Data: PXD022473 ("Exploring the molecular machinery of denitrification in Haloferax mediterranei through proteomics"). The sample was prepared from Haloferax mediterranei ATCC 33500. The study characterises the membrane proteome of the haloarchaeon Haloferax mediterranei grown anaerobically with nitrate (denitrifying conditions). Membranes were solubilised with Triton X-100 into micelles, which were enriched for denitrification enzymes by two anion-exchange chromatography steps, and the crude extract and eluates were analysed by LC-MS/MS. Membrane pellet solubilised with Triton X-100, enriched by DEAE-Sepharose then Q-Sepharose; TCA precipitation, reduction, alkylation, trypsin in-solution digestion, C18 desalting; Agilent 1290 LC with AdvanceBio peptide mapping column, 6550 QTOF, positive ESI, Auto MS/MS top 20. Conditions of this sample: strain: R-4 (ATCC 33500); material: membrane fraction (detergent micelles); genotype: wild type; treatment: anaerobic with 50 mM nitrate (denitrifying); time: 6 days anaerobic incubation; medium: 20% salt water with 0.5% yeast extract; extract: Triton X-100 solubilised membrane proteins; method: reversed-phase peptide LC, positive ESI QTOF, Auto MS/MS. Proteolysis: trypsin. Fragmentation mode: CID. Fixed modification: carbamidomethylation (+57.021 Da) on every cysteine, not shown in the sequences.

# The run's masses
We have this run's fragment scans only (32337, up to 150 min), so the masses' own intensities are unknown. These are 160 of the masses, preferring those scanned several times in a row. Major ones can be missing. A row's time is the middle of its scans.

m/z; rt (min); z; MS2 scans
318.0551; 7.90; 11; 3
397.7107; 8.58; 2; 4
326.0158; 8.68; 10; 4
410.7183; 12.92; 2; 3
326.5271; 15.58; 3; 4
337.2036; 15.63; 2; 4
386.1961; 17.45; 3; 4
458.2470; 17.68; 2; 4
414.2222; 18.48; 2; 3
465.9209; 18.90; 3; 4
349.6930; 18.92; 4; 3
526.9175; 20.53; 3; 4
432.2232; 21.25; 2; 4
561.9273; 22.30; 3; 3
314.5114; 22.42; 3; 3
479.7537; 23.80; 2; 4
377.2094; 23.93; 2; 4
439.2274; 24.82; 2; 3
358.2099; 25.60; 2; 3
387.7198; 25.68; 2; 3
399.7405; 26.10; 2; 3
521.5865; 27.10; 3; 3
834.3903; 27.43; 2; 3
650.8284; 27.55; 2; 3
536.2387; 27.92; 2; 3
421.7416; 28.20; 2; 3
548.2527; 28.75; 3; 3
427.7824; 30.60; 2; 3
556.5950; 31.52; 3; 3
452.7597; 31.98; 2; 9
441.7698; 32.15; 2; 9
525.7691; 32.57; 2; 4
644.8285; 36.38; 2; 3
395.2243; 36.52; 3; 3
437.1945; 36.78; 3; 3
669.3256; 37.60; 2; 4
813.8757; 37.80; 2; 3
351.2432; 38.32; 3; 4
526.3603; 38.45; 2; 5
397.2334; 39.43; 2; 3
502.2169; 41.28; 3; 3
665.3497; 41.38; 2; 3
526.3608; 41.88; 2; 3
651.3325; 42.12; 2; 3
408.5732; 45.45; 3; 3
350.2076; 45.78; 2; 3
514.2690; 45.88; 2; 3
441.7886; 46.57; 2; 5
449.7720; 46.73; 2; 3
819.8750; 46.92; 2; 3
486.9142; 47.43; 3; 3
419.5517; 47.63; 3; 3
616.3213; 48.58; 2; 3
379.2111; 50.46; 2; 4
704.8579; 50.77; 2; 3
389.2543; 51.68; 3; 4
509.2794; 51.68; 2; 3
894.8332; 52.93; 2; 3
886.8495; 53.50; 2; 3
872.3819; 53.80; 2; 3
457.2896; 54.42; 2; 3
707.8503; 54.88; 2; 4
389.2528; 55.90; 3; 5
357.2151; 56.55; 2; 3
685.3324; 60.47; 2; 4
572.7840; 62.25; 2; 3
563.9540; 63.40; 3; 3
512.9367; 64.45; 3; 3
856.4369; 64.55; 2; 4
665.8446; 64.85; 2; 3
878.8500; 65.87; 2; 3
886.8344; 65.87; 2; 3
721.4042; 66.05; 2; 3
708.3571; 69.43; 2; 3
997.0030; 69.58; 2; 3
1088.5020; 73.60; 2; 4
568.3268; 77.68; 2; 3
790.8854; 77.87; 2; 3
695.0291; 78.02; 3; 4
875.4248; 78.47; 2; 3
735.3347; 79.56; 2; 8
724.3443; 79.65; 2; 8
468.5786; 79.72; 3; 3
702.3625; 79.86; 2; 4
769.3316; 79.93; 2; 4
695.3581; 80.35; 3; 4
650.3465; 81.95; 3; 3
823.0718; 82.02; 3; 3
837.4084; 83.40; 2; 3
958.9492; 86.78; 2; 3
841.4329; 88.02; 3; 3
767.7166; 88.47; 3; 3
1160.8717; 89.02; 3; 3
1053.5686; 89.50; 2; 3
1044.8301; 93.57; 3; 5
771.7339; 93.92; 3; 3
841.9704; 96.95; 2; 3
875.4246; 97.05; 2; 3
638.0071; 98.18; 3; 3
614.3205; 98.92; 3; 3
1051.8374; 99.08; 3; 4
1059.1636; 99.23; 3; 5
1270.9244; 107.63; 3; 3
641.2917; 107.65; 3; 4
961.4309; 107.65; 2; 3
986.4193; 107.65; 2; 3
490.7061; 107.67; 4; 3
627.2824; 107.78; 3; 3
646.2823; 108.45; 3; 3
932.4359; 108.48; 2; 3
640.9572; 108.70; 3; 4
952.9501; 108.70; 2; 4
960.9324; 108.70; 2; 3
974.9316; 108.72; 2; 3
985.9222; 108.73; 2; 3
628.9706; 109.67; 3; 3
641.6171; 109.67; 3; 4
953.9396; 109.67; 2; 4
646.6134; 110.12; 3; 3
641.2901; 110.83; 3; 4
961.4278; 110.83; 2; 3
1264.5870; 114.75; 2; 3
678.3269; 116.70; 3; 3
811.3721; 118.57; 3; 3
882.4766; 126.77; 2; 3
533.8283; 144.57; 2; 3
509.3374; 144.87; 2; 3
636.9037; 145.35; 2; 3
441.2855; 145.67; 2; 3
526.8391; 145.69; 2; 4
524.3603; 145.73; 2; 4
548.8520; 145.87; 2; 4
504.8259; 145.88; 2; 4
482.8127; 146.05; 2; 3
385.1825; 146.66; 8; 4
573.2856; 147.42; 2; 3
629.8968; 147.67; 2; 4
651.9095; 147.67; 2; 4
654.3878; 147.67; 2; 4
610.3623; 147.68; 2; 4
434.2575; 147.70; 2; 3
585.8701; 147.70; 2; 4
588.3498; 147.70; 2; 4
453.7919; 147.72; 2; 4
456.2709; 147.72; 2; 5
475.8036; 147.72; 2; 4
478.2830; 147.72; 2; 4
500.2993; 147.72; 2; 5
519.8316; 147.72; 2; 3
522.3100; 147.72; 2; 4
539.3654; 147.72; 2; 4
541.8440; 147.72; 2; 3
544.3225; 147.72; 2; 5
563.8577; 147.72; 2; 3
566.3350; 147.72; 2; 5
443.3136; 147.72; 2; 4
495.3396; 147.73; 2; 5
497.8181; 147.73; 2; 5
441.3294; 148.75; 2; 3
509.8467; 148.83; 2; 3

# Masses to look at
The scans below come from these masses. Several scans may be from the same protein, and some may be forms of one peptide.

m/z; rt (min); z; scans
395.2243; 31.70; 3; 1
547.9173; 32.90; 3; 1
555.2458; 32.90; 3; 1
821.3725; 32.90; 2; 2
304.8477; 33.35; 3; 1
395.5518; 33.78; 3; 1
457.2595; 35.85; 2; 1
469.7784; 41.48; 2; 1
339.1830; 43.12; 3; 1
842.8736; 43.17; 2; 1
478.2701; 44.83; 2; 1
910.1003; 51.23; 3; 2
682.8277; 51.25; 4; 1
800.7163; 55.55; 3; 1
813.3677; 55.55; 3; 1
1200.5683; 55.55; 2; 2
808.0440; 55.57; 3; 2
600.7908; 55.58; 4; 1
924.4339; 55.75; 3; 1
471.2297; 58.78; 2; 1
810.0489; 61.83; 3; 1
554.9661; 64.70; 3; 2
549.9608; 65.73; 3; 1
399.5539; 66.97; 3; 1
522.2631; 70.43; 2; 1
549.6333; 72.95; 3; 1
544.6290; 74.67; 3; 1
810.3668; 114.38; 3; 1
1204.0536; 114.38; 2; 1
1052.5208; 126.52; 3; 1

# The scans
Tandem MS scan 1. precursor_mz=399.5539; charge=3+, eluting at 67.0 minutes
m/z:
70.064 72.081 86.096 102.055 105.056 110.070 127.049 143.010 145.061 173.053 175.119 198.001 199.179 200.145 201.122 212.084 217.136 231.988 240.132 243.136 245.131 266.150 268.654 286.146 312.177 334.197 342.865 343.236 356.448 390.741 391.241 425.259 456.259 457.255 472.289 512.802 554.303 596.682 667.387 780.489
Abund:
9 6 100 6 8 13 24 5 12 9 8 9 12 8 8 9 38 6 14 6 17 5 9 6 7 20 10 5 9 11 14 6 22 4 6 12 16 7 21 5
Explained peaks: y1+ +R (175.119), y2+ +H (312.177), y3+ +I (425.259), y4+ +E (554.303), y5+ +L (667.387), y5++ (334.197), y6++ +L (390.741), y7++ +M (456.259), y8++ +I (512.802), b2+ +GD (173.053), a2+ (145.061), IM-CO internal (217.136), LE internal (243.136), IM internal (245.131), immonium L/I (86.096), immonium E (102.055), immonium H (110.070)
Sequences that fit: {"GDIMLLEIHR": "99%"}
Protein: Serine protease (HFX_6076, I3RAE3)

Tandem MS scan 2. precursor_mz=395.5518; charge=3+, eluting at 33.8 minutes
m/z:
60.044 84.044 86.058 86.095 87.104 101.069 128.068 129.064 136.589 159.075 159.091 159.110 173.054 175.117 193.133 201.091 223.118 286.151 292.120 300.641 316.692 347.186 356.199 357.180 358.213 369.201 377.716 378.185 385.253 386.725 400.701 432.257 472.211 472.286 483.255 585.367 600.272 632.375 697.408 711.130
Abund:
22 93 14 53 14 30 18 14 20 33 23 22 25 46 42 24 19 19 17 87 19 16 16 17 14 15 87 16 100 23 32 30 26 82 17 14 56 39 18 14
Explained peaks: y1+ +R (175.117), y3+ +PL (385.253), y3++ (193.133), y4+ +S (472.286), y5+ +L (585.367), b3++ +DRQ[Deamidated] (201.091), b4+ +A (472.211), b5+ +Q (600.272), b5++ (300.641), b6++ +L (357.180), b7++ +S (400.701), b5-NH3++ (292.120), RQ[Deamidated] internal (286.151), immonium S (60.044), immonium Q-NH3 (84.044), immonium L/I (86.095), immonium Q (101.069)
Sequences that fit: {"DRQ[Deamidated]AQLSPLR": "95%"}
Protein: Serine protease (HFX_6076, I3RAE3)

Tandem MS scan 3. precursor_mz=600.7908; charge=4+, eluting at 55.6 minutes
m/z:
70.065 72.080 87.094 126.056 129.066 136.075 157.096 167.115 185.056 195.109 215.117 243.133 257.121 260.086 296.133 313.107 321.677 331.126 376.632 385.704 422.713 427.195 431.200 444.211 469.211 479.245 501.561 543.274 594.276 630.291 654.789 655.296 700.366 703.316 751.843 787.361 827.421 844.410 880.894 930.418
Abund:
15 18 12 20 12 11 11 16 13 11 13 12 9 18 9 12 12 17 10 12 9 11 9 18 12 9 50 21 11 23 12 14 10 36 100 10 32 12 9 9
Explained peaks: y5+ (630.291), y12++ (654.789), y13++ +P (703.316), y13+++ (469.211), y14++ +P (751.843), y14+++ (501.561), y15++ +A (787.361), b3+ +DSG (260.086), b4+ +A (331.126), b5+ +I (444.211), b6+ +V (543.274), b10+ (827.421), y4-NH3+ (427.195), b2-H2O+ (185.056), GA internal (129.066), VG internal (157.096), GAGA internal (257.121), GTH internal (296.133), immonium P (70.065), immonium V (72.080), y12++ M+1 (655.296)
Sequences that fit: {"DSGAIVVGAGAPPPGTHGNDWGPDR": "90%"}
Protein: Serine protease (HFX_6076, I3RAE3)

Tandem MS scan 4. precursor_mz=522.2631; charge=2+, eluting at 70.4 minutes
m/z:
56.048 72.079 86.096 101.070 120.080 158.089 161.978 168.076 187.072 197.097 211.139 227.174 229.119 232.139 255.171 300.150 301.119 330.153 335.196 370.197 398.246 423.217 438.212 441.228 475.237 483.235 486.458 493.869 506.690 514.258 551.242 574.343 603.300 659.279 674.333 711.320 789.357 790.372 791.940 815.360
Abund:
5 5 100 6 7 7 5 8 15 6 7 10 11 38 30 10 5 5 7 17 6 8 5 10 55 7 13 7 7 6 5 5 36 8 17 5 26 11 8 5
Explained peaks: y2+ +GR (232.139), y4+ +GW (475.237), y5+ +Q (603.300), y6+ +A (674.333), y7+ +D (789.357), b2+ +[Formyl]-II (255.171), b3+ +D (370.197), b4+ +A (441.228), y1-NH3+ (158.089), b4-H2O+ (423.217), a2+ (227.174), immonium L/I (86.096), immonium Q (101.070)
Sequences that fit: {"[Formyl]-IIDAQGWGR": "90%"}
Protein: Serine protease (HFX_6076, I3RAE3)

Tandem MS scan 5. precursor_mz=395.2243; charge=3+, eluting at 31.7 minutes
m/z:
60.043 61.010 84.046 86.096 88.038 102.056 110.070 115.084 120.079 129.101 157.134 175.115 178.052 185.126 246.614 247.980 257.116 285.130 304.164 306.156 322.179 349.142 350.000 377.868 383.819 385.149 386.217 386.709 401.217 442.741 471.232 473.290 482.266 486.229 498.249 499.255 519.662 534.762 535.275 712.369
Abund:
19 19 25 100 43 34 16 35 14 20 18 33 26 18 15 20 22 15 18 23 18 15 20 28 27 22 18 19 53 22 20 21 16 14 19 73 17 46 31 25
Explained peaks: b4+ (471.232), b6+ +QL (712.369), a1+ (88.038), immonium Q-NH3 (84.046), immonium L/I (86.096)
Sequences that fit: {"DRQAQLSPLR": "60%"}
Protein: Serine protease (HFX_6076, I3RAE3), if the peptide is right

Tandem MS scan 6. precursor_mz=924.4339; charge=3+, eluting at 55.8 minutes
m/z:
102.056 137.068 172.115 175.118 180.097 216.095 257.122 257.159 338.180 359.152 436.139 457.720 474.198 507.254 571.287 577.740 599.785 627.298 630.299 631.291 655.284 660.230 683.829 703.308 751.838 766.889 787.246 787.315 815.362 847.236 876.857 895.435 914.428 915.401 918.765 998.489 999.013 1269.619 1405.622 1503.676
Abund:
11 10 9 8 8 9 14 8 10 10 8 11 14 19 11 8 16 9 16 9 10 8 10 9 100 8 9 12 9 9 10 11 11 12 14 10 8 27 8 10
Explained peaks: y1+ +R (175.118), y5+ (630.299), y13+ (1405.622), y13++ (703.308), y14++ +P (751.838), b8+ (815.362), b9+ +V (914.428), b9++ (457.720), b10++ +V (507.254), b12++ +GA (571.287), b13++ +G (599.785), b14+ +A (1269.619), b15++ +P (683.829), precursor-NH3+++ (918.765), SGA internal (216.095), GAGA internal (257.122)
Sequences that fit: {"[Carbamyl]-GDRDSGAIVVGAGAPPPGTHGNDWGPDR": "25%"}
Protein: Serine protease (HFX_6076, I3RAE3), if the peptide is right

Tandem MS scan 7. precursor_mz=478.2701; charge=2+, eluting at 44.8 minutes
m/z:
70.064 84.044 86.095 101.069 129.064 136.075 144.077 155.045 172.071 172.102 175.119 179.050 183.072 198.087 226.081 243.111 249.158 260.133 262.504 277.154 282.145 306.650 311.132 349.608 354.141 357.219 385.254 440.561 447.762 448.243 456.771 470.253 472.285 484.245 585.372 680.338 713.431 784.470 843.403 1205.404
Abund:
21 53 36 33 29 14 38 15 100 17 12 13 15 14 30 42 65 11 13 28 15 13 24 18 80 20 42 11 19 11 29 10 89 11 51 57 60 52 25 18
Relative to scan 2, the neutral mass is about 229.11 Da lighter. Recurring here: scan 2's y1+, y3+, y4+ and y5+. Shifted by that mass: scan 2's b4+ to 243.111 (b2+ here).
Explained peaks: y1+ +R (175.119), y3+ +PL (385.254), y4+ +S (472.285), y5+ +L (585.372), y6+ +Q (713.431), y6++ (357.219), y7+ +A (784.470), b1+ +[Carbamyl]-Q (172.071), b2+ +A (243.111), b4+ +QL (484.245), b2-NH3+ (226.081), b3-NH3+ (354.141), a1+ (144.077), immonium P (70.064), immonium Q-NH3 (84.044), immonium L/I (86.095), immonium Q (101.069)
Sequences that fit: {"[Carbamyl]-QAQLSPLR": "75%"}
Protein: Serine protease (HFX_6076, I3RAE3), if the peptide is right

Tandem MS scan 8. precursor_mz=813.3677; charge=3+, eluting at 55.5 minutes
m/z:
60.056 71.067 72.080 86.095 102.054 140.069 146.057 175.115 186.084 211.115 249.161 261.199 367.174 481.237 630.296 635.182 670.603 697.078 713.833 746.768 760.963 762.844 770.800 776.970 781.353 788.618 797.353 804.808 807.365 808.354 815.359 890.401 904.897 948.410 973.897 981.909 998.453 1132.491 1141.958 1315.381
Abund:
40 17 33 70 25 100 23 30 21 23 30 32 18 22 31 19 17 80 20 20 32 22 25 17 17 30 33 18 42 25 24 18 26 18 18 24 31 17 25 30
Explained peaks: no ion series assigned
Sequences that fit: no reliable match

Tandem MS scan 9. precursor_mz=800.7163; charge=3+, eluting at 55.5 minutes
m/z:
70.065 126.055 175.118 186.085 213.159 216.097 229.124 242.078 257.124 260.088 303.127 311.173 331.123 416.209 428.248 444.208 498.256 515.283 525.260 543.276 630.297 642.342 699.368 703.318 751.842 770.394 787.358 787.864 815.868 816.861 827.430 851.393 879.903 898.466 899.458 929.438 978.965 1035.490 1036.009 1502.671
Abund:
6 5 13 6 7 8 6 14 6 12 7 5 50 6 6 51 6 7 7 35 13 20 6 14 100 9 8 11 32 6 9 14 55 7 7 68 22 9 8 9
Same neutral mass as scan 3, at another charge and at about the same time. The peaks in common include scan 3's b4+, b5+, b6+, b10+, y5+, y13++, y14++ and y15++.
Explained peaks: y1+ +R (175.118), y5+ (630.297), y13++ (703.318), y14+ +P (1502.671), y14++ (751.842), y15++ +A (787.358), y16++ +G (815.868), y17++ +A (851.393), y18++ +G (879.903), y19++ +V (929.438), b3+ +DSG (260.088), b4+ +A (331.123), b5+ +I (444.208), b6+ +V (543.276), b7+ +V (642.342), b8+ +G (699.368), b9+ +A (770.394), b10+ +G (827.430), b11+ +A (898.466), b21++ (978.965), b3-H2O+ (242.078), b6-H2O+ (525.260), a4+ (303.127), a6+ (515.283), GAG internal (186.085), IV internal (213.159), SGA internal (216.097), GAGA internal (257.124), immonium P (70.065), y15++ M+1 (787.864)
Sequences that fit: {"DSGAIVVGAGAPPPGTHGNDWGPDR": "99%"}
Protein: Serine protease (HFX_6076, I3RAE3)

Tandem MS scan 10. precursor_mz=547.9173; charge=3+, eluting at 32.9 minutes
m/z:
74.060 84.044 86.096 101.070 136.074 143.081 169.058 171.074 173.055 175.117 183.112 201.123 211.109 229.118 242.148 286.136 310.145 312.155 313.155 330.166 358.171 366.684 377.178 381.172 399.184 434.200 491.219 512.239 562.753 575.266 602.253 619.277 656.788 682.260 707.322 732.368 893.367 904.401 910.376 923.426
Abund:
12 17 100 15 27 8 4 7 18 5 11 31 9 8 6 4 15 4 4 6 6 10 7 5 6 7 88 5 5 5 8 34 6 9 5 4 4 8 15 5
Explained peaks: y1+ +R (175.117), y3+ +SD (377.178), y4+ +G (434.200), y5+ +G (491.219), y6+ +Q (619.277), y6++ (310.145), y7+ +L (732.368), y7++ (366.684), y9+ +GD (904.401), y11++ +GY (562.753), y13++ +ST (656.788), y14++ +T (707.322), b2+ +EV (229.118), b3+ +T (330.166), b6+ +STG (575.266), b9+ +YGD (910.376), y6-NH3+ (602.253), y7-NH3++ (358.171), b2-H2O+ (211.109), b3-H2O+ (312.155), b4-H2O+ (399.184), a2+ (201.123), GD internal (173.055), LQ internal (242.148), immonium T (74.060), immonium E-H2O (84.044), immonium L/I (86.096), immonium Q (101.070), immonium Y (136.074)
Sequences that fit: {"EVTSTGYGDLQGGSDR": "99%"}
Protein: Serine protease (HFX_6076, I3RAE3)

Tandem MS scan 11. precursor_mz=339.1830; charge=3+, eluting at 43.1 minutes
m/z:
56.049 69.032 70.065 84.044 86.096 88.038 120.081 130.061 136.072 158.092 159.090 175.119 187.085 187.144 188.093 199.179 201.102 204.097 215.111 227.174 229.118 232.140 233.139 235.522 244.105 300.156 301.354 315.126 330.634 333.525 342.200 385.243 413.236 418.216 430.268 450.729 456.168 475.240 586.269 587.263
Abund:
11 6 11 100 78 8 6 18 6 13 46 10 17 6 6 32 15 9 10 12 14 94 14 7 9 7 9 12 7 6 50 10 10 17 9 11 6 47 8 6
Relative to scan 4, this peptide measures about 27.98 Da lighter. Recurring here: that scan's y2+ and y4+. Shifted by that mass: scan 4's b4+ to 413.236.
Explained peaks: y1+ +R (175.119), y2+ +G (232.140), y3+ +W (418.216), y4+ +G (475.240), b2+ +II (227.174), b3+ +D (342.200), b4+ +A (413.236), y1-NH3+ (158.092), y2-NH3+ (215.111), y3-NH3++ (201.102), y5-NH3+ (586.269), a2+ (199.179), a4+ (385.243), ID internal (229.118), GW internal (244.105), IDA internal (300.156), DAQ internal (315.126), immonium Q-NH3 (84.044), immonium L/I (86.096), immonium D (88.038), immonium W (159.090)
Sequences that fit: {"IIDAQGWGR": "99%"}
Protein: Serine protease (HFX_6076, I3RAE3)

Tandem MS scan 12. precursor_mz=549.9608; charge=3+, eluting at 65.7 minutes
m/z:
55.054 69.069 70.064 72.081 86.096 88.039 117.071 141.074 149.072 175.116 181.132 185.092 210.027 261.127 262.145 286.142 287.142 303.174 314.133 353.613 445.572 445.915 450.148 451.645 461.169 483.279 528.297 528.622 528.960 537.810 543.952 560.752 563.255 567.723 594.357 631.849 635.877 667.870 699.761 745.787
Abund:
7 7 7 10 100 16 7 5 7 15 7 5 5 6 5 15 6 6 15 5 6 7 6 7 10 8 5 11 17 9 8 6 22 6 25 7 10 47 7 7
Explained peaks: y1+ +R (175.116), y9++ (537.810), y10++ +L (594.357), y11++ +M[Oxidation] (667.870), y12+++ +I (483.279), b3+ +[Formyl]-GDI (314.133), b4+ +M[Oxidation] (461.169), a3+ (286.142), precursor-CH4SO+++ (528.622), precursor-H2O+++ (543.952), IM[Oxidation] internal (261.127), immonium P (70.064), immonium L/I (86.096), immonium D (88.039), precursor-CH4SO+++ M+1 (528.960)
Sequences that fit: {"[Formyl]-GDIM[Oxidation]LLEIHRPGPR": "40%"}
Protein: Serine protease (HFX_6076, I3RAE3), if the peptide is right

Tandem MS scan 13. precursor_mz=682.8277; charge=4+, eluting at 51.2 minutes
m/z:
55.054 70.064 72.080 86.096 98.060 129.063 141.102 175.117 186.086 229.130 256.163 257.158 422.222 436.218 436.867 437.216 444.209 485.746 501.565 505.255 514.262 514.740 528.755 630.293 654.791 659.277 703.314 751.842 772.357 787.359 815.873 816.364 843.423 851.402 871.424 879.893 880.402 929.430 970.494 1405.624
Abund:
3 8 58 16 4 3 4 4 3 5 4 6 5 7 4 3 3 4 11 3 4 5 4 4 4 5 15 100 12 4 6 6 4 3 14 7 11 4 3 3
Against scan 3, the neutral mass is about 328.15 Da heavier. Shared peaks include that scan's y5+, y12++, y13++, y14++, y14+++ and y15++. Moved by the same mass: that scan's b4+ to 659.277 (b7+ here), b5+ to 772.357 (b8+ here), b6+ to 871.424 (b9+ here).
Explained peaks: y1+ +R (175.117), y5+ (630.293), y12++ (654.791), y12+++ (436.867), y13+ +P (1405.624), y13++ (703.314), y14++ +P (751.842), y14+++ (501.565), y15++ +A (787.359), y16++ +G (815.873), y17++ +A (851.402), y18++ +G (879.893), y19++ +V (929.430), b7+ (659.277), b8+ +I (772.357), b9+ +V (871.424), b9++ (436.218), b10+ +V (970.494), b10++ (485.746), b11++ +G (514.262), b11-H2O++ (505.255), GAG internal (186.086), VVG internal (256.163), immonium P (70.064), immonium V (72.080), immonium L/I (86.096), y18++ M+1 (880.402)
Sequences that fit: {"GDRDSGAIVVGAGAPPPGTHGNDWGPDR": "90%"}
Protein: Serine protease (HFX_6076, I3RAE3)

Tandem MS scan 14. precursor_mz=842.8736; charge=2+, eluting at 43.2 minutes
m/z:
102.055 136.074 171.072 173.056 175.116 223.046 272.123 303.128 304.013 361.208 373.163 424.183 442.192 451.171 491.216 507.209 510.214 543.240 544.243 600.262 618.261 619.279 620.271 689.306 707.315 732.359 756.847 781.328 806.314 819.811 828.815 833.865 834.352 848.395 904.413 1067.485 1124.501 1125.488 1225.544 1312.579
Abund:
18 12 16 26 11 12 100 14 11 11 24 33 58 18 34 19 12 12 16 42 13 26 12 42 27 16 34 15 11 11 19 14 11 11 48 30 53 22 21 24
Relative to scan 10, this peptide measures about 43.00 Da heavier. Shared peaks include that scan's y1+, y5+, y6+, y7+, y9+ and y14++. Shifted by that mass: that scan's b2+ to 272.123, b6+ to 618.261.
Explained peaks: y1+ +R (175.116), y5+ (491.216), y6+ +Q (619.279), y7+ +L (732.359), y9+ +GD (904.413), y10+ +Y (1067.485), y11+ +G (1124.501), y12+ +T (1225.544), y13+ +S (1312.579), y14++ +T (707.315), y15++ +V (756.847), b1+ +[Carbamyl]-E (173.056), b2+ +V (272.123), b6+ (618.261), b7+ +Y (781.328), b4-H2O+ (442.192), b5-H2O+ (543.240), b6-H2O+ (600.262), precursor-H2O++ (833.865), precursor-NH3++ (834.352), immonium E (102.055), immonium Y (136.074)
Sequences that fit: {"[Carbamyl]-EVTSTGYGDLQGGSDR": "90%"}
Protein: Serine protease (HFX_6076, I3RAE3)

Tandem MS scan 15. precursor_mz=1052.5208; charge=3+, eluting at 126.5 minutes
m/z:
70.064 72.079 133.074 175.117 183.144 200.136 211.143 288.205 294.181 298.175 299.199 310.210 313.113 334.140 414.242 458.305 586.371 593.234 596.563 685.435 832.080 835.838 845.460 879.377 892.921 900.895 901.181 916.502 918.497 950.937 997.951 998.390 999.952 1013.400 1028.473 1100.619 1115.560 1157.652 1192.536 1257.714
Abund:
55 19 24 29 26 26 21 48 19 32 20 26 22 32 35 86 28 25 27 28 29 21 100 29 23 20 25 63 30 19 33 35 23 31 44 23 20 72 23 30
Explained peaks: y1+ +R (175.117), y2+ +L (288.205), y4+ +GI (458.305), y5+ +Q (586.371), y6+ +V (685.435), y7+ +C (845.460), y8+ +A (916.502), y10+ +AL (1100.619), y11+ +G (1157.652), b4+ (593.234), b8+ (1013.400), PI internal (211.143), SPI internal (298.175), PIV internal (310.210), immonium P (70.064), immonium V (72.079)
Sequences that fit: {"NEWYTDGFSGTSSASPIVVGALACVQGILR": "90%"}
Protein: Serine protease (HFX_6076, I3RAE3)

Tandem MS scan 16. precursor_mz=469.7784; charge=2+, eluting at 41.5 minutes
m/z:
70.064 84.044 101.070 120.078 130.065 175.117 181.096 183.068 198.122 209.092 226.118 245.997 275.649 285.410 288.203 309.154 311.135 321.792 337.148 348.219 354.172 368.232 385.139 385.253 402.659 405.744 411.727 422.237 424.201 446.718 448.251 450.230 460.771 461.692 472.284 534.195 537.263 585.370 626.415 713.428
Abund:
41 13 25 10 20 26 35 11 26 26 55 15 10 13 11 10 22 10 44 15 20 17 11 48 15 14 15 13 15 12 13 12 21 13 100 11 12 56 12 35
Against scan 2, the neutral mass is about 246.09 Da lighter. The peaks in common include scan 2's y1+, y3+, y4+ and y5+. Shifted by that mass: scan 2's b4+ to 226.118 (b2+ here), b5+ to 354.172 (b3+ here).
Explained peaks: y1+ +R (175.117), y2+ +L (288.203), y3+ +P (385.253), y4+ +S (472.284), y5+ +L (585.370), y6+ +Q (713.428), b2+ +[Delta:H(2)C(2)]-QA (226.118), b3+ +Q (354.172), y3-NH3+ (368.232), y6-H2O++ (348.219), b2-NH3+ (209.092), b3-NH3+ (337.148), b4-NH3+ (450.230), b5-NH3+ (537.263), a2+ (198.122), precursor-H2O++ (460.771), immonium P (70.064), immonium Q-NH3 (84.044), immonium Q (101.070)
Sequences that fit: {"[Delta:H(2)C(2)]-QAQLSPLR": "65%"}
Protein: Serine protease (HFX_6076, I3RAE3), if the peptide is right

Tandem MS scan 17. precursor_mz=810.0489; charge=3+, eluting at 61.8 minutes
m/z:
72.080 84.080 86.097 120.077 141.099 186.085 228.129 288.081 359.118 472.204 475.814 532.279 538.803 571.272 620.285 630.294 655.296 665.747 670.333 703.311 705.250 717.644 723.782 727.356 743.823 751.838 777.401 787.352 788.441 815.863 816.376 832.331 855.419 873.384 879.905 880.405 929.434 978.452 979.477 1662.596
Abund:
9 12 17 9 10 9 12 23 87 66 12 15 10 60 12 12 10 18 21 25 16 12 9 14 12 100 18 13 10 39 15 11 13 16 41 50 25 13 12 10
Explained peaks: y5+ (630.294), y13++ (703.311), y14++ +P (751.838), y15++ +A (787.352), y16++ +G (815.863), y18++ +GA (879.905), y19++ +V (929.434), b3+ +[Formyl]-DSG (288.081), b4+ +A (359.118), b5+ +I (472.204), b6+ +V (571.272), b7+ +V (670.333), b8+ +G (727.356), b10+ +AG (855.419), GAG internal (186.085), immonium V (72.080), immonium L/I (86.097), y18++ M+1 (880.405)
Sequences that fit: {"[Formyl]-DSGAIVVGAGAPPPGTHGNDWGPDR": "35%"}
Protein: Serine protease (HFX_6076, I3RAE3), if the peptide is right

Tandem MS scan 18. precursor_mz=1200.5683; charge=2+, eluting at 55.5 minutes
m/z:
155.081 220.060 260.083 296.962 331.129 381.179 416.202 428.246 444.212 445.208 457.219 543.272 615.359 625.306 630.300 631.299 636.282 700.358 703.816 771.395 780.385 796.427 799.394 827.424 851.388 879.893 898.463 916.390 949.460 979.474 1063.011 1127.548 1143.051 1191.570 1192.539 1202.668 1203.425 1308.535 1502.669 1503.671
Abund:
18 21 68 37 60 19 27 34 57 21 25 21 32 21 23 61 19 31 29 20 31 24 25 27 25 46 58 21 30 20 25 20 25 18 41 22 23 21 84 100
The same neutral mass as scan 9, at another charge and at about the same time. The peaks in common include scan 9's b5+, b6+, b10+, b11+, y5+, y14+, y17++ and y18++.
Explained peaks: y5+ (630.300), y8+ +GND (916.390), y14+ (1502.669), y17++ +AGA (851.388), y18++ +G (879.893), y24++ (1143.051), b3+ +DSG (260.083), b4+ +A (331.129), b5+ +I (444.212), b6+ +V (543.272), b10+ (827.424), b11+ +A (898.463), b18++ (771.395), precursor-H2O++ (1191.570), PG internal (155.081), y14+ M+1 (1503.671)
Sequences that fit: {"DSGAIVVGAGAPPPGTHGNDWGPDR": "99%"}
Protein: Serine protease (HFX_6076, I3RAE3)

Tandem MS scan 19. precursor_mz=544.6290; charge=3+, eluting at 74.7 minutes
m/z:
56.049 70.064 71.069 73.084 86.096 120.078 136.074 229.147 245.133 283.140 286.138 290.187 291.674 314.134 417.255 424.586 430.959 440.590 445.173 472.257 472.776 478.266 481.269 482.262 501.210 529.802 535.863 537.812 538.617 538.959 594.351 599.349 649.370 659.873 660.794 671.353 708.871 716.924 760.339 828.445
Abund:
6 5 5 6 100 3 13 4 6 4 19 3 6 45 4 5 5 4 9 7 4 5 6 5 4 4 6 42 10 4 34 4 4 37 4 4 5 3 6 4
Explained peaks: y5++ (291.674), y8++ +EIH (481.269), y9++ +L (537.812), y10++ +L (594.351), y11++ +M (659.873), b3+ +[Formyl]-GDI (314.134), b4+ +M (445.173), y8-H2O++ (472.257), a3+ (286.138), precursor-H2O+++ (538.617), precursor-NH3+++ (538.959), IM internal (245.133), immonium P (70.064), immonium L/I (86.096)
Sequences that fit: {"[Formyl]-GDIMLLEIHRPGPR": "35%"}
Protein: Serine protease (HFX_6076, I3RAE3), if the peptide is right

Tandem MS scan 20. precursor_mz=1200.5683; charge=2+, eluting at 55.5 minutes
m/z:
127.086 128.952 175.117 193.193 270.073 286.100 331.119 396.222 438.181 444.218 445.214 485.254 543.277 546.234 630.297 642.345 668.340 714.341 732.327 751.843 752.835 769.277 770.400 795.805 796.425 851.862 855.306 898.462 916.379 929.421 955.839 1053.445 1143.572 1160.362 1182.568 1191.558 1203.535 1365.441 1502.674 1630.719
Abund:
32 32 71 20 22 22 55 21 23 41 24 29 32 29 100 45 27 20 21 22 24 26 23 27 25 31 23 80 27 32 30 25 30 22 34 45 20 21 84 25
The same precursor as scan 18 and at about the same time. The peaks in common include that scan's b6+, b11+, y5+, y8+ and y14+.
Explained peaks: y1+ +R (175.117), y4+ +GPD (444.218), y5+ +W (630.297), y8+ +GND (916.379), y9+ +H (1053.445), y14+ (1502.674), y14++ (751.843), y16+ +GA (1630.719), y19++ +VGA (929.421), b4+ (331.119), b6+ +IV (543.277), b7+ +V (642.345), b9+ +GA (770.400), b11+ +GA (898.462), precursor-H2O++ (1191.558)
Sequences that fit: {"DSGAIVVGAGAPPPGTHGNDWGPDR": "90%"}
Protein: Serine protease (HFX_6076, I3RAE3)

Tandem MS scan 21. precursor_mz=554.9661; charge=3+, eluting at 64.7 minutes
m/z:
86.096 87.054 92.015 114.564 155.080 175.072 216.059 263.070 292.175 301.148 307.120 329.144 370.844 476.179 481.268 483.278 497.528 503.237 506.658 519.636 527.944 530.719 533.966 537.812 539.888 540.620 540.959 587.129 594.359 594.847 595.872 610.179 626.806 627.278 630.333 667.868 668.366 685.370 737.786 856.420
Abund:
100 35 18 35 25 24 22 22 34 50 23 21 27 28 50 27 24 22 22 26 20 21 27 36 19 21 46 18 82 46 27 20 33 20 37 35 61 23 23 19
Explained peaks: y8++ (481.268), y9++ +L (537.812), y10++ +L (594.359), y11++ +M[Oxidation] (667.868), y12+++ +I (483.278), b2+ +[Carbamyl]-GD (216.059), b3+ +I (329.144), b4+ +M[Oxidation] (476.179), a3+ (301.148), immonium L/I (86.096)
Sequences that fit: {"[Carbamyl]-GDIM[Oxidation]LLEIHRPGPR": "35%"}
Protein: Serine protease (HFX_6076, I3RAE3), if the peptide is right

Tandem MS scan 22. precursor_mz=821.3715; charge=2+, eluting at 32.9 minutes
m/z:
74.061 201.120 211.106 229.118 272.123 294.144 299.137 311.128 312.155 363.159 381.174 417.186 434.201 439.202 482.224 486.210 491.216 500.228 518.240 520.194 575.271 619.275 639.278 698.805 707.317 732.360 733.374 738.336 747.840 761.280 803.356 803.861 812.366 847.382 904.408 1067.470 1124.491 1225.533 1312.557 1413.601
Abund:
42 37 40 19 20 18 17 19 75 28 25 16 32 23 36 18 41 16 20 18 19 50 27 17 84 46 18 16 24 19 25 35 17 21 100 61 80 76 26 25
The same neutral mass as scan 10, at another charge and at about the same time. Recurring here: scan 10's b2+, b6+, y4+, y5+, y6+, y7+, y9+ and y14++.
Explained peaks: y4+ (434.201), y5+ +G (491.216), y6+ +Q (619.275), y7+ +L (732.360), y8+ +D (847.382), y9+ +G (904.408), y10+ +Y (1067.470), y11+ +G (1124.491), y12+ +T (1225.533), y13+ +S (1312.557), y14+ +T (1413.601), y14++ (707.317), b2+ +EV (229.118), b5+ +TST (518.240), b6+ +G (575.271), b7+ +Y (738.336), y14-NH3++ (698.805), y15-H2O++ (747.840), b2-H2O+ (211.106), b3-H2O+ (312.155), b5-H2O+ (500.228), a2+ (201.120), precursor-H2O++ (812.366), immonium T (74.061)
Sequences that fit: {"EVTSTGYGDLQGGSDR": "99%"}
Protein: Serine protease (HFX_6076, I3RAE3)

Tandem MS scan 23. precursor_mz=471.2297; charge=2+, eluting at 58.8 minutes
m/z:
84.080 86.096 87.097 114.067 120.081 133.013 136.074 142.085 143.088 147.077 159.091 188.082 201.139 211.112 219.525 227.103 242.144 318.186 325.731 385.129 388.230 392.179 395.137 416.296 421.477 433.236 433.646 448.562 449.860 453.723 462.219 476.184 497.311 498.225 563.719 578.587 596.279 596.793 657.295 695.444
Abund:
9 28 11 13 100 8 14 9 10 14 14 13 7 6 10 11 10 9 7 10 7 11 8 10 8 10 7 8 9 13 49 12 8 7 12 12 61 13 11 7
Explained peaks: no ion series assigned
Sequences that fit: no confident match

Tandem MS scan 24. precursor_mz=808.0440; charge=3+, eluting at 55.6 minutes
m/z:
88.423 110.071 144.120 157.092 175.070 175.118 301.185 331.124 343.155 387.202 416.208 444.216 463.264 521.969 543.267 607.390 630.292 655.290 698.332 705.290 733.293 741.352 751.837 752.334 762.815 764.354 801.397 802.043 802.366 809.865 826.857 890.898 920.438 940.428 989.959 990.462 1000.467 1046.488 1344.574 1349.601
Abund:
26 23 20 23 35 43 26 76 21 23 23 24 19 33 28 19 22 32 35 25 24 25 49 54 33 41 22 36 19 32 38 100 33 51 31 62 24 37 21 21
Explained peaks: no ion series assigned
Sequences that fit: no reliable match

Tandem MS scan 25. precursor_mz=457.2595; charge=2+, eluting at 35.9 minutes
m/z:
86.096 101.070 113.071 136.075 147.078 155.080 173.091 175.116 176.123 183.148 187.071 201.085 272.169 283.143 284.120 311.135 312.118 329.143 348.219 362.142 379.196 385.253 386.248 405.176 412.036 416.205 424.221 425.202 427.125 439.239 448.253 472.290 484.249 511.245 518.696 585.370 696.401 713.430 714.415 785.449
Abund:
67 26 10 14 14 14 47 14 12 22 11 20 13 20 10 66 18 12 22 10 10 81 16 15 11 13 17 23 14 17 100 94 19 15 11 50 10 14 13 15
Compared with scan 2, the neutral mass is about 271.13 Da lighter. Shared peaks include scan 2's y1+, y3+, y4+ and y5+. Moved by the same mass: that scan's b5+ to 329.143 (b3+ here).
Explained peaks: y1+ +R (175.116), y3+ +PL (385.253), y4+ +S (472.290), y5+ +L (585.370), y6+ +Q[Deamidated] (714.415), y7+ +A (785.449), b3+ +QAQ[Deamidated] (329.143), y6-H2O+ (696.401), b3-H2O+ (311.135), b3-NH3+ (312.118), b4-H2O+ (424.221), b4-NH3+ (425.202), b5-H2O+ (511.245), a1+ (101.070), precursor-H2O++ (448.253), AQ[Deamidated]-CO internal (173.091), AQ[Deamidated] internal (201.085), immonium L/I (86.096)
Sequences that fit: {"QAQ[Deamidated]LSPLR": "55%", "Q[Deamidated]AQLSPLR": "25%"}
Protein: Serine protease (HFX_6076, I3RAE3), if the peptide is right

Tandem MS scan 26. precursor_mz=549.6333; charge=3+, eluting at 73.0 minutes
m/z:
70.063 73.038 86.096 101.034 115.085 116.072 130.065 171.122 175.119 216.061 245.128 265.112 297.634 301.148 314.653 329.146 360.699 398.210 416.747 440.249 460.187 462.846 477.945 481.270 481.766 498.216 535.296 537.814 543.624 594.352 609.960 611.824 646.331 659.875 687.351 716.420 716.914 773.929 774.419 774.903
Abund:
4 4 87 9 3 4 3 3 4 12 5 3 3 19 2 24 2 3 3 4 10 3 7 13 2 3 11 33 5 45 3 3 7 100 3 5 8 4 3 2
Explained peaks: y1+ +R (175.119), y7++ (416.747), y8++ +E (481.270), y9++ +L (537.814), y10++ +L (594.352), y11++ +M (659.875), y11+++ (440.249), y12++ +I (716.420), y12+++ (477.945), y13++ +D (773.929), b1+ +[Carbamyl]-G (101.034), b2+ +D (216.061), b3+ +I (329.146), b4+ +M (460.187), a3+ (301.148), precursor-H2O+++ (543.624), immonium P (70.063), immonium L/I (86.096)
Sequences that fit: {"[Carbamyl]-GDIMLLEIHRPGPR": "85%"}
Protein: Serine protease (HFX_6076, I3RAE3)

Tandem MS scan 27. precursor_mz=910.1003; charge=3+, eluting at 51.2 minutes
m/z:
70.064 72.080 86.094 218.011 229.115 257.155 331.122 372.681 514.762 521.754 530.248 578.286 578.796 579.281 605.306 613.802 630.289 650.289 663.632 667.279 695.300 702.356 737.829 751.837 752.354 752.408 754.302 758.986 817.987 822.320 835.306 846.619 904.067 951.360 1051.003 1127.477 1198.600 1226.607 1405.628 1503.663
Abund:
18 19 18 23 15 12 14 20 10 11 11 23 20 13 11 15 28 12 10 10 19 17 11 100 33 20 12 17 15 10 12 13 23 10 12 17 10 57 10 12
The same neutral mass as scan 13, in a different charge state and at about the same time. Shared peaks include scan 13's y5+, y13+ and y14++.
Explained peaks: y5+ (630.289), y13+ (1405.628), y14++ +P (751.837), b13++ (578.286), b14+ +A (1226.607), b14++ (613.802), b14-NH3++ (605.306), b16-NH3++ (702.356), a14+ (1198.600), DSGA internal (331.122), immonium P (70.064), immonium V (72.080), immonium L/I (86.094)
Sequences that fit: {"GDRDSGAIVVGAGAPPPGTHGNDWGPDR": "60%"}
Protein: Serine protease (HFX_6076, I3RAE3), if the peptide is right

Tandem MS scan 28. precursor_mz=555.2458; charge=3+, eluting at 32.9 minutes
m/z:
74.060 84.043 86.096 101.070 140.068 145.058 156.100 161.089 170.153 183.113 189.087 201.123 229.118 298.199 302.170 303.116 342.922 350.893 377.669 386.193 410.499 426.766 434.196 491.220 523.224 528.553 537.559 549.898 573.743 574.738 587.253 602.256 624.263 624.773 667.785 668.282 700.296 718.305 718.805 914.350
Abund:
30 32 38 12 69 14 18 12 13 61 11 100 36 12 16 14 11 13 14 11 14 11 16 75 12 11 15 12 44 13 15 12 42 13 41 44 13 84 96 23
Explained peaks: y4+ (434.196), y5+ +G (491.220), y11++ (573.743), y12++ +T (624.263), y13++ +S (667.785), y14++ +T (718.305), b2+ +EV (229.118), y6-NH3+ (602.256), b9-H2O+ (914.350), a2+ (201.123), a3+ (302.170), TS internal (189.087), immonium T (74.060), immonium E-H2O (84.043), immonium L/I (86.096), immonium Q (101.070), y13++ M+1 (668.282), y14++ M+1 (718.805)
Sequences that fit: {"EVTSTGYGDLQGGSDR with a sodium ion in place of a proton (+21.982 Da); the site is not settled": "40%"}
Protein: Serine protease (HFX_6076, I3RAE3), if the peptide is right

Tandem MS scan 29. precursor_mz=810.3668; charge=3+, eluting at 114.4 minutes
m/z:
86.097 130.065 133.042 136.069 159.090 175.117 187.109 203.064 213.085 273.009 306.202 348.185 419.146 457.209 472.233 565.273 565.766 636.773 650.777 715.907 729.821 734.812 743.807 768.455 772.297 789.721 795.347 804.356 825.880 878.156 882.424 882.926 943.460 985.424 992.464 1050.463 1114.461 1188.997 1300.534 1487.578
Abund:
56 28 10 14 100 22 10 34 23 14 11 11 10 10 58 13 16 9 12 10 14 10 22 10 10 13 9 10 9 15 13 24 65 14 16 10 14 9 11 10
Explained peaks: y1+ +R (175.117), y8+ (943.460), y8++ (472.233), y9++ +W (565.273), y13++ (825.880), y14++ +I (882.424), y16++ +GY (992.464), b2+ +SD (203.064), b10+ (1114.461), b11+ +W (1300.534), precursor-H2O+++ (804.356), PD internal (213.085), immonium L/I (86.097), immonium W (159.090), y14++ M+1 (882.926)
Sequences that fit: {"SDQDGYIAIEWWPDDWAAIR plus a sodium ion in place of a proton (+21.982 Da), site not determined": "40%"}
Protein: Serine protease (HFX_6076, I3RAE3), if the peptide is right

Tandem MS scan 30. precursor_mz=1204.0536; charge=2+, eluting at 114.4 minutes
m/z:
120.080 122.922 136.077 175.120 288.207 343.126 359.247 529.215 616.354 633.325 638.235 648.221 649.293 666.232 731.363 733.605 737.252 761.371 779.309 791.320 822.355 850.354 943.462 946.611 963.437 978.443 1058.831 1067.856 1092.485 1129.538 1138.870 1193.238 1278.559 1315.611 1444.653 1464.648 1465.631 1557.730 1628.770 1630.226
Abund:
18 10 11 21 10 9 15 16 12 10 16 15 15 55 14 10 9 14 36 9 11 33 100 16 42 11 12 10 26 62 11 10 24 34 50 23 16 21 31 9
Explained peaks: y1+ +R (175.120), y2+ +I (288.207), y3+ +A (359.247), y5+ +WA (616.354), y8+ +PDD (943.462), y9+ +W (1129.538), y10+ +W (1315.611), y11+ +E (1444.653), y12+ +I (1557.730), y13+ +A (1628.770), b6+ (666.232), b7+ +I (779.309), b8+ +A (850.354), b9+ +I (963.437), b10+ +E (1092.485), b11+ +W (1278.559), b12+ +W (1464.648), b6-H2O+ (648.221), a6+ (638.235), a8+ (822.355), immonium Y (136.077)
Sequences that fit: {"SDQDGYIAIEWWPDDWAAIR": "99%"}
Protein: Serine protease (HFX_6076, I3RAE3)

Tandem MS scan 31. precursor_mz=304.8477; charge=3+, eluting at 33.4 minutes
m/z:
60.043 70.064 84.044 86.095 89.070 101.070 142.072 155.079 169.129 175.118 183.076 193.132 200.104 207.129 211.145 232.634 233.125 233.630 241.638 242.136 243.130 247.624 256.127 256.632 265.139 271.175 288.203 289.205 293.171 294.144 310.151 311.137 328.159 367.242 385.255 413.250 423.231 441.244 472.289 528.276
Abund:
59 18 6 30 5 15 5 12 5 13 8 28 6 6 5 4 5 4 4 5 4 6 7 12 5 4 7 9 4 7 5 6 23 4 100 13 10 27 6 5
Compared with scan 2, this peptide measures about 272.11 Da lighter. Shared peaks include scan 2's y1+, y3+, y3++ and y4+. Moved by the same mass: scan 2's b4+ to 200.104 (b2+ here), b5+ to 328.159 (b3+ here).
Explained peaks: y1+ +R (175.118), y2+ +L (288.203), y3+ +P (385.255), y3++ (193.132), y4+ +S (472.289), b2+ +QA (200.104), b3+ +Q (328.159), b4+ +L (441.244), b5+ +S (528.276), y2-NH3+ (271.175), y3-H2O+ (367.242), b2-NH3+ (183.076), b3-H2O+ (310.151), b3-NH3+ (311.137), b4-H2O+ (423.231), a1+ (101.070), a4+ (413.250), PL internal (211.145), immonium S (60.043), immonium P (70.064), immonium Q-NH3 (84.044), immonium L/I (86.095)
Sequences that fit: {"QAQLSPLR": "99%"}
Protein: Serine protease (HFX_6076, I3RAE3)

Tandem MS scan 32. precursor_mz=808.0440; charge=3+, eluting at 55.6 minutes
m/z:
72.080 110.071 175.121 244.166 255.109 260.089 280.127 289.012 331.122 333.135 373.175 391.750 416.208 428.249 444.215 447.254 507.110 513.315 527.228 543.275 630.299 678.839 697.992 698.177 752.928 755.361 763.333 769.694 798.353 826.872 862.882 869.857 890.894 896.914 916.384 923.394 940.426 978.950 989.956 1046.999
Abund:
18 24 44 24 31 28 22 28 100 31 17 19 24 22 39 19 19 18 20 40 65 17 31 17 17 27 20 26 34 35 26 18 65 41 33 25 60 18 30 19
Explained peaks: no ion series assigned
Sequences that fit: no confident match

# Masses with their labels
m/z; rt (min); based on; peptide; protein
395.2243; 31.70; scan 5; DRQAQLSPLR (uncertain); Serine protease (I3RAE3), if the peptide is right
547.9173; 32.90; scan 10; EVTSTGYGDLQGGSDR; Serine protease (I3RAE3)
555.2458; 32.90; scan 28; EVTSTGYGDLQGGSDR, carrying a sodium ion in place of a proton (+21.982 Da) at an undetermined site (only a guess); Serine protease (I3RAE3), if the peptide is right
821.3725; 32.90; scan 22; EVTSTGYGDLQGGSDR; Serine protease (I3RAE3)
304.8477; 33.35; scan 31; QAQLSPLR; Serine protease (I3RAE3)
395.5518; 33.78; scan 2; DRQ[Deamidated]AQLSPLR; Serine protease (I3RAE3)
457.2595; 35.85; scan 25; QAQ[Deamidated]LSPLR (uncertain); Serine protease (I3RAE3), if the peptide is right
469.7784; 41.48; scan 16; [Delta:H(2)C(2)]-QAQLSPLR (uncertain); Serine protease (I3RAE3), if the peptide is right
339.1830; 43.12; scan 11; IIDAQGWGR; Serine protease (I3RAE3)
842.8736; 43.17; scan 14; [Carbamyl]-EVTSTGYGDLQGGSDR; Serine protease (I3RAE3)
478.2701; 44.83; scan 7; [Carbamyl]-QAQLSPLR (uncertain); Serine protease (I3RAE3), if the peptide is right
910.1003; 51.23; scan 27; GDRDSGAIVVGAGAPPPGTHGNDWGPDR (uncertain); Serine protease (I3RAE3), if the peptide is right
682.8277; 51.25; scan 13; GDRDSGAIVVGAGAPPPGTHGNDWGPDR; Serine protease (I3RAE3)
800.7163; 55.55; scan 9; DSGAIVVGAGAPPPGTHGNDWGPDR; Serine protease (I3RAE3)
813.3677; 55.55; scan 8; unlabelled; -
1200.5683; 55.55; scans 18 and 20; DSGAIVVGAGAPPPGTHGNDWGPDR; Serine protease (I3RAE3)
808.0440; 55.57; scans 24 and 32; unlabelled; -
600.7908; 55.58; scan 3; DSGAIVVGAGAPPPGTHGNDWGPDR; Serine protease (I3RAE3)
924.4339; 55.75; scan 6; [Carbamyl]-GDRDSGAIVVGAGAPPPGTHGNDWGPDR (only a guess); Serine protease (I3RAE3), if the peptide is right
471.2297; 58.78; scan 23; unlabelled; -
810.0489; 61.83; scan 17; [Formyl]-DSGAIVVGAGAPPPGTHGNDWGPDR (only a guess); Serine protease (I3RAE3), if the peptide is right
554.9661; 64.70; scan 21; [Carbamyl]-GDIM[Oxidation]LLEIHRPGPR (only a guess); Serine protease (I3RAE3), if the peptide is right
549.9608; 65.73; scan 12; [Formyl]-GDIM[Oxidation]LLEIHRPGPR (only a guess); Serine protease (I3RAE3), if the peptide is right
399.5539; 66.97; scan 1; GDIMLLEIHR; Serine protease (I3RAE3)
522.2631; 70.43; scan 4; [Formyl]-IIDAQGWGR; Serine protease (I3RAE3)
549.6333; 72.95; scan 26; [Carbamyl]-GDIMLLEIHRPGPR; Serine protease (I3RAE3)
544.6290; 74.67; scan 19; [Formyl]-GDIMLLEIHRPGPR (only a guess); Serine protease (I3RAE3), if the peptide is right
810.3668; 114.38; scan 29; SDQDGYIAIEWWPDDWAAIR and a sodium ion in place of a proton (+21.982 Da), position not fixed by the fragments (only a guess); Serine protease (I3RAE3), if the peptide is right
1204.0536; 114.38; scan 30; SDQDGYIAIEWWPDDWAAIR; Serine protease (I3RAE3)
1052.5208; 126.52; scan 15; NEWYTDGFSGTSSASPIVVGALACVQGILR; Serine protease (I3RAE3)

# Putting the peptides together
- Scans 1, 2, 3, 4, 9, 10, 11, 13, 14, 15, 18, 20, 22, 26, 30 and 31: 10 peptides of Serine protease (HFX_6076, I3RAE3). These scans cover residues 264-277, 284-303, 346-373, 384-438 and 440-449 of its 576 residues. Scans 5, 6, 7, 12, 16, 17, 19, 21, 25, 27, 28 and 29 may belong here too.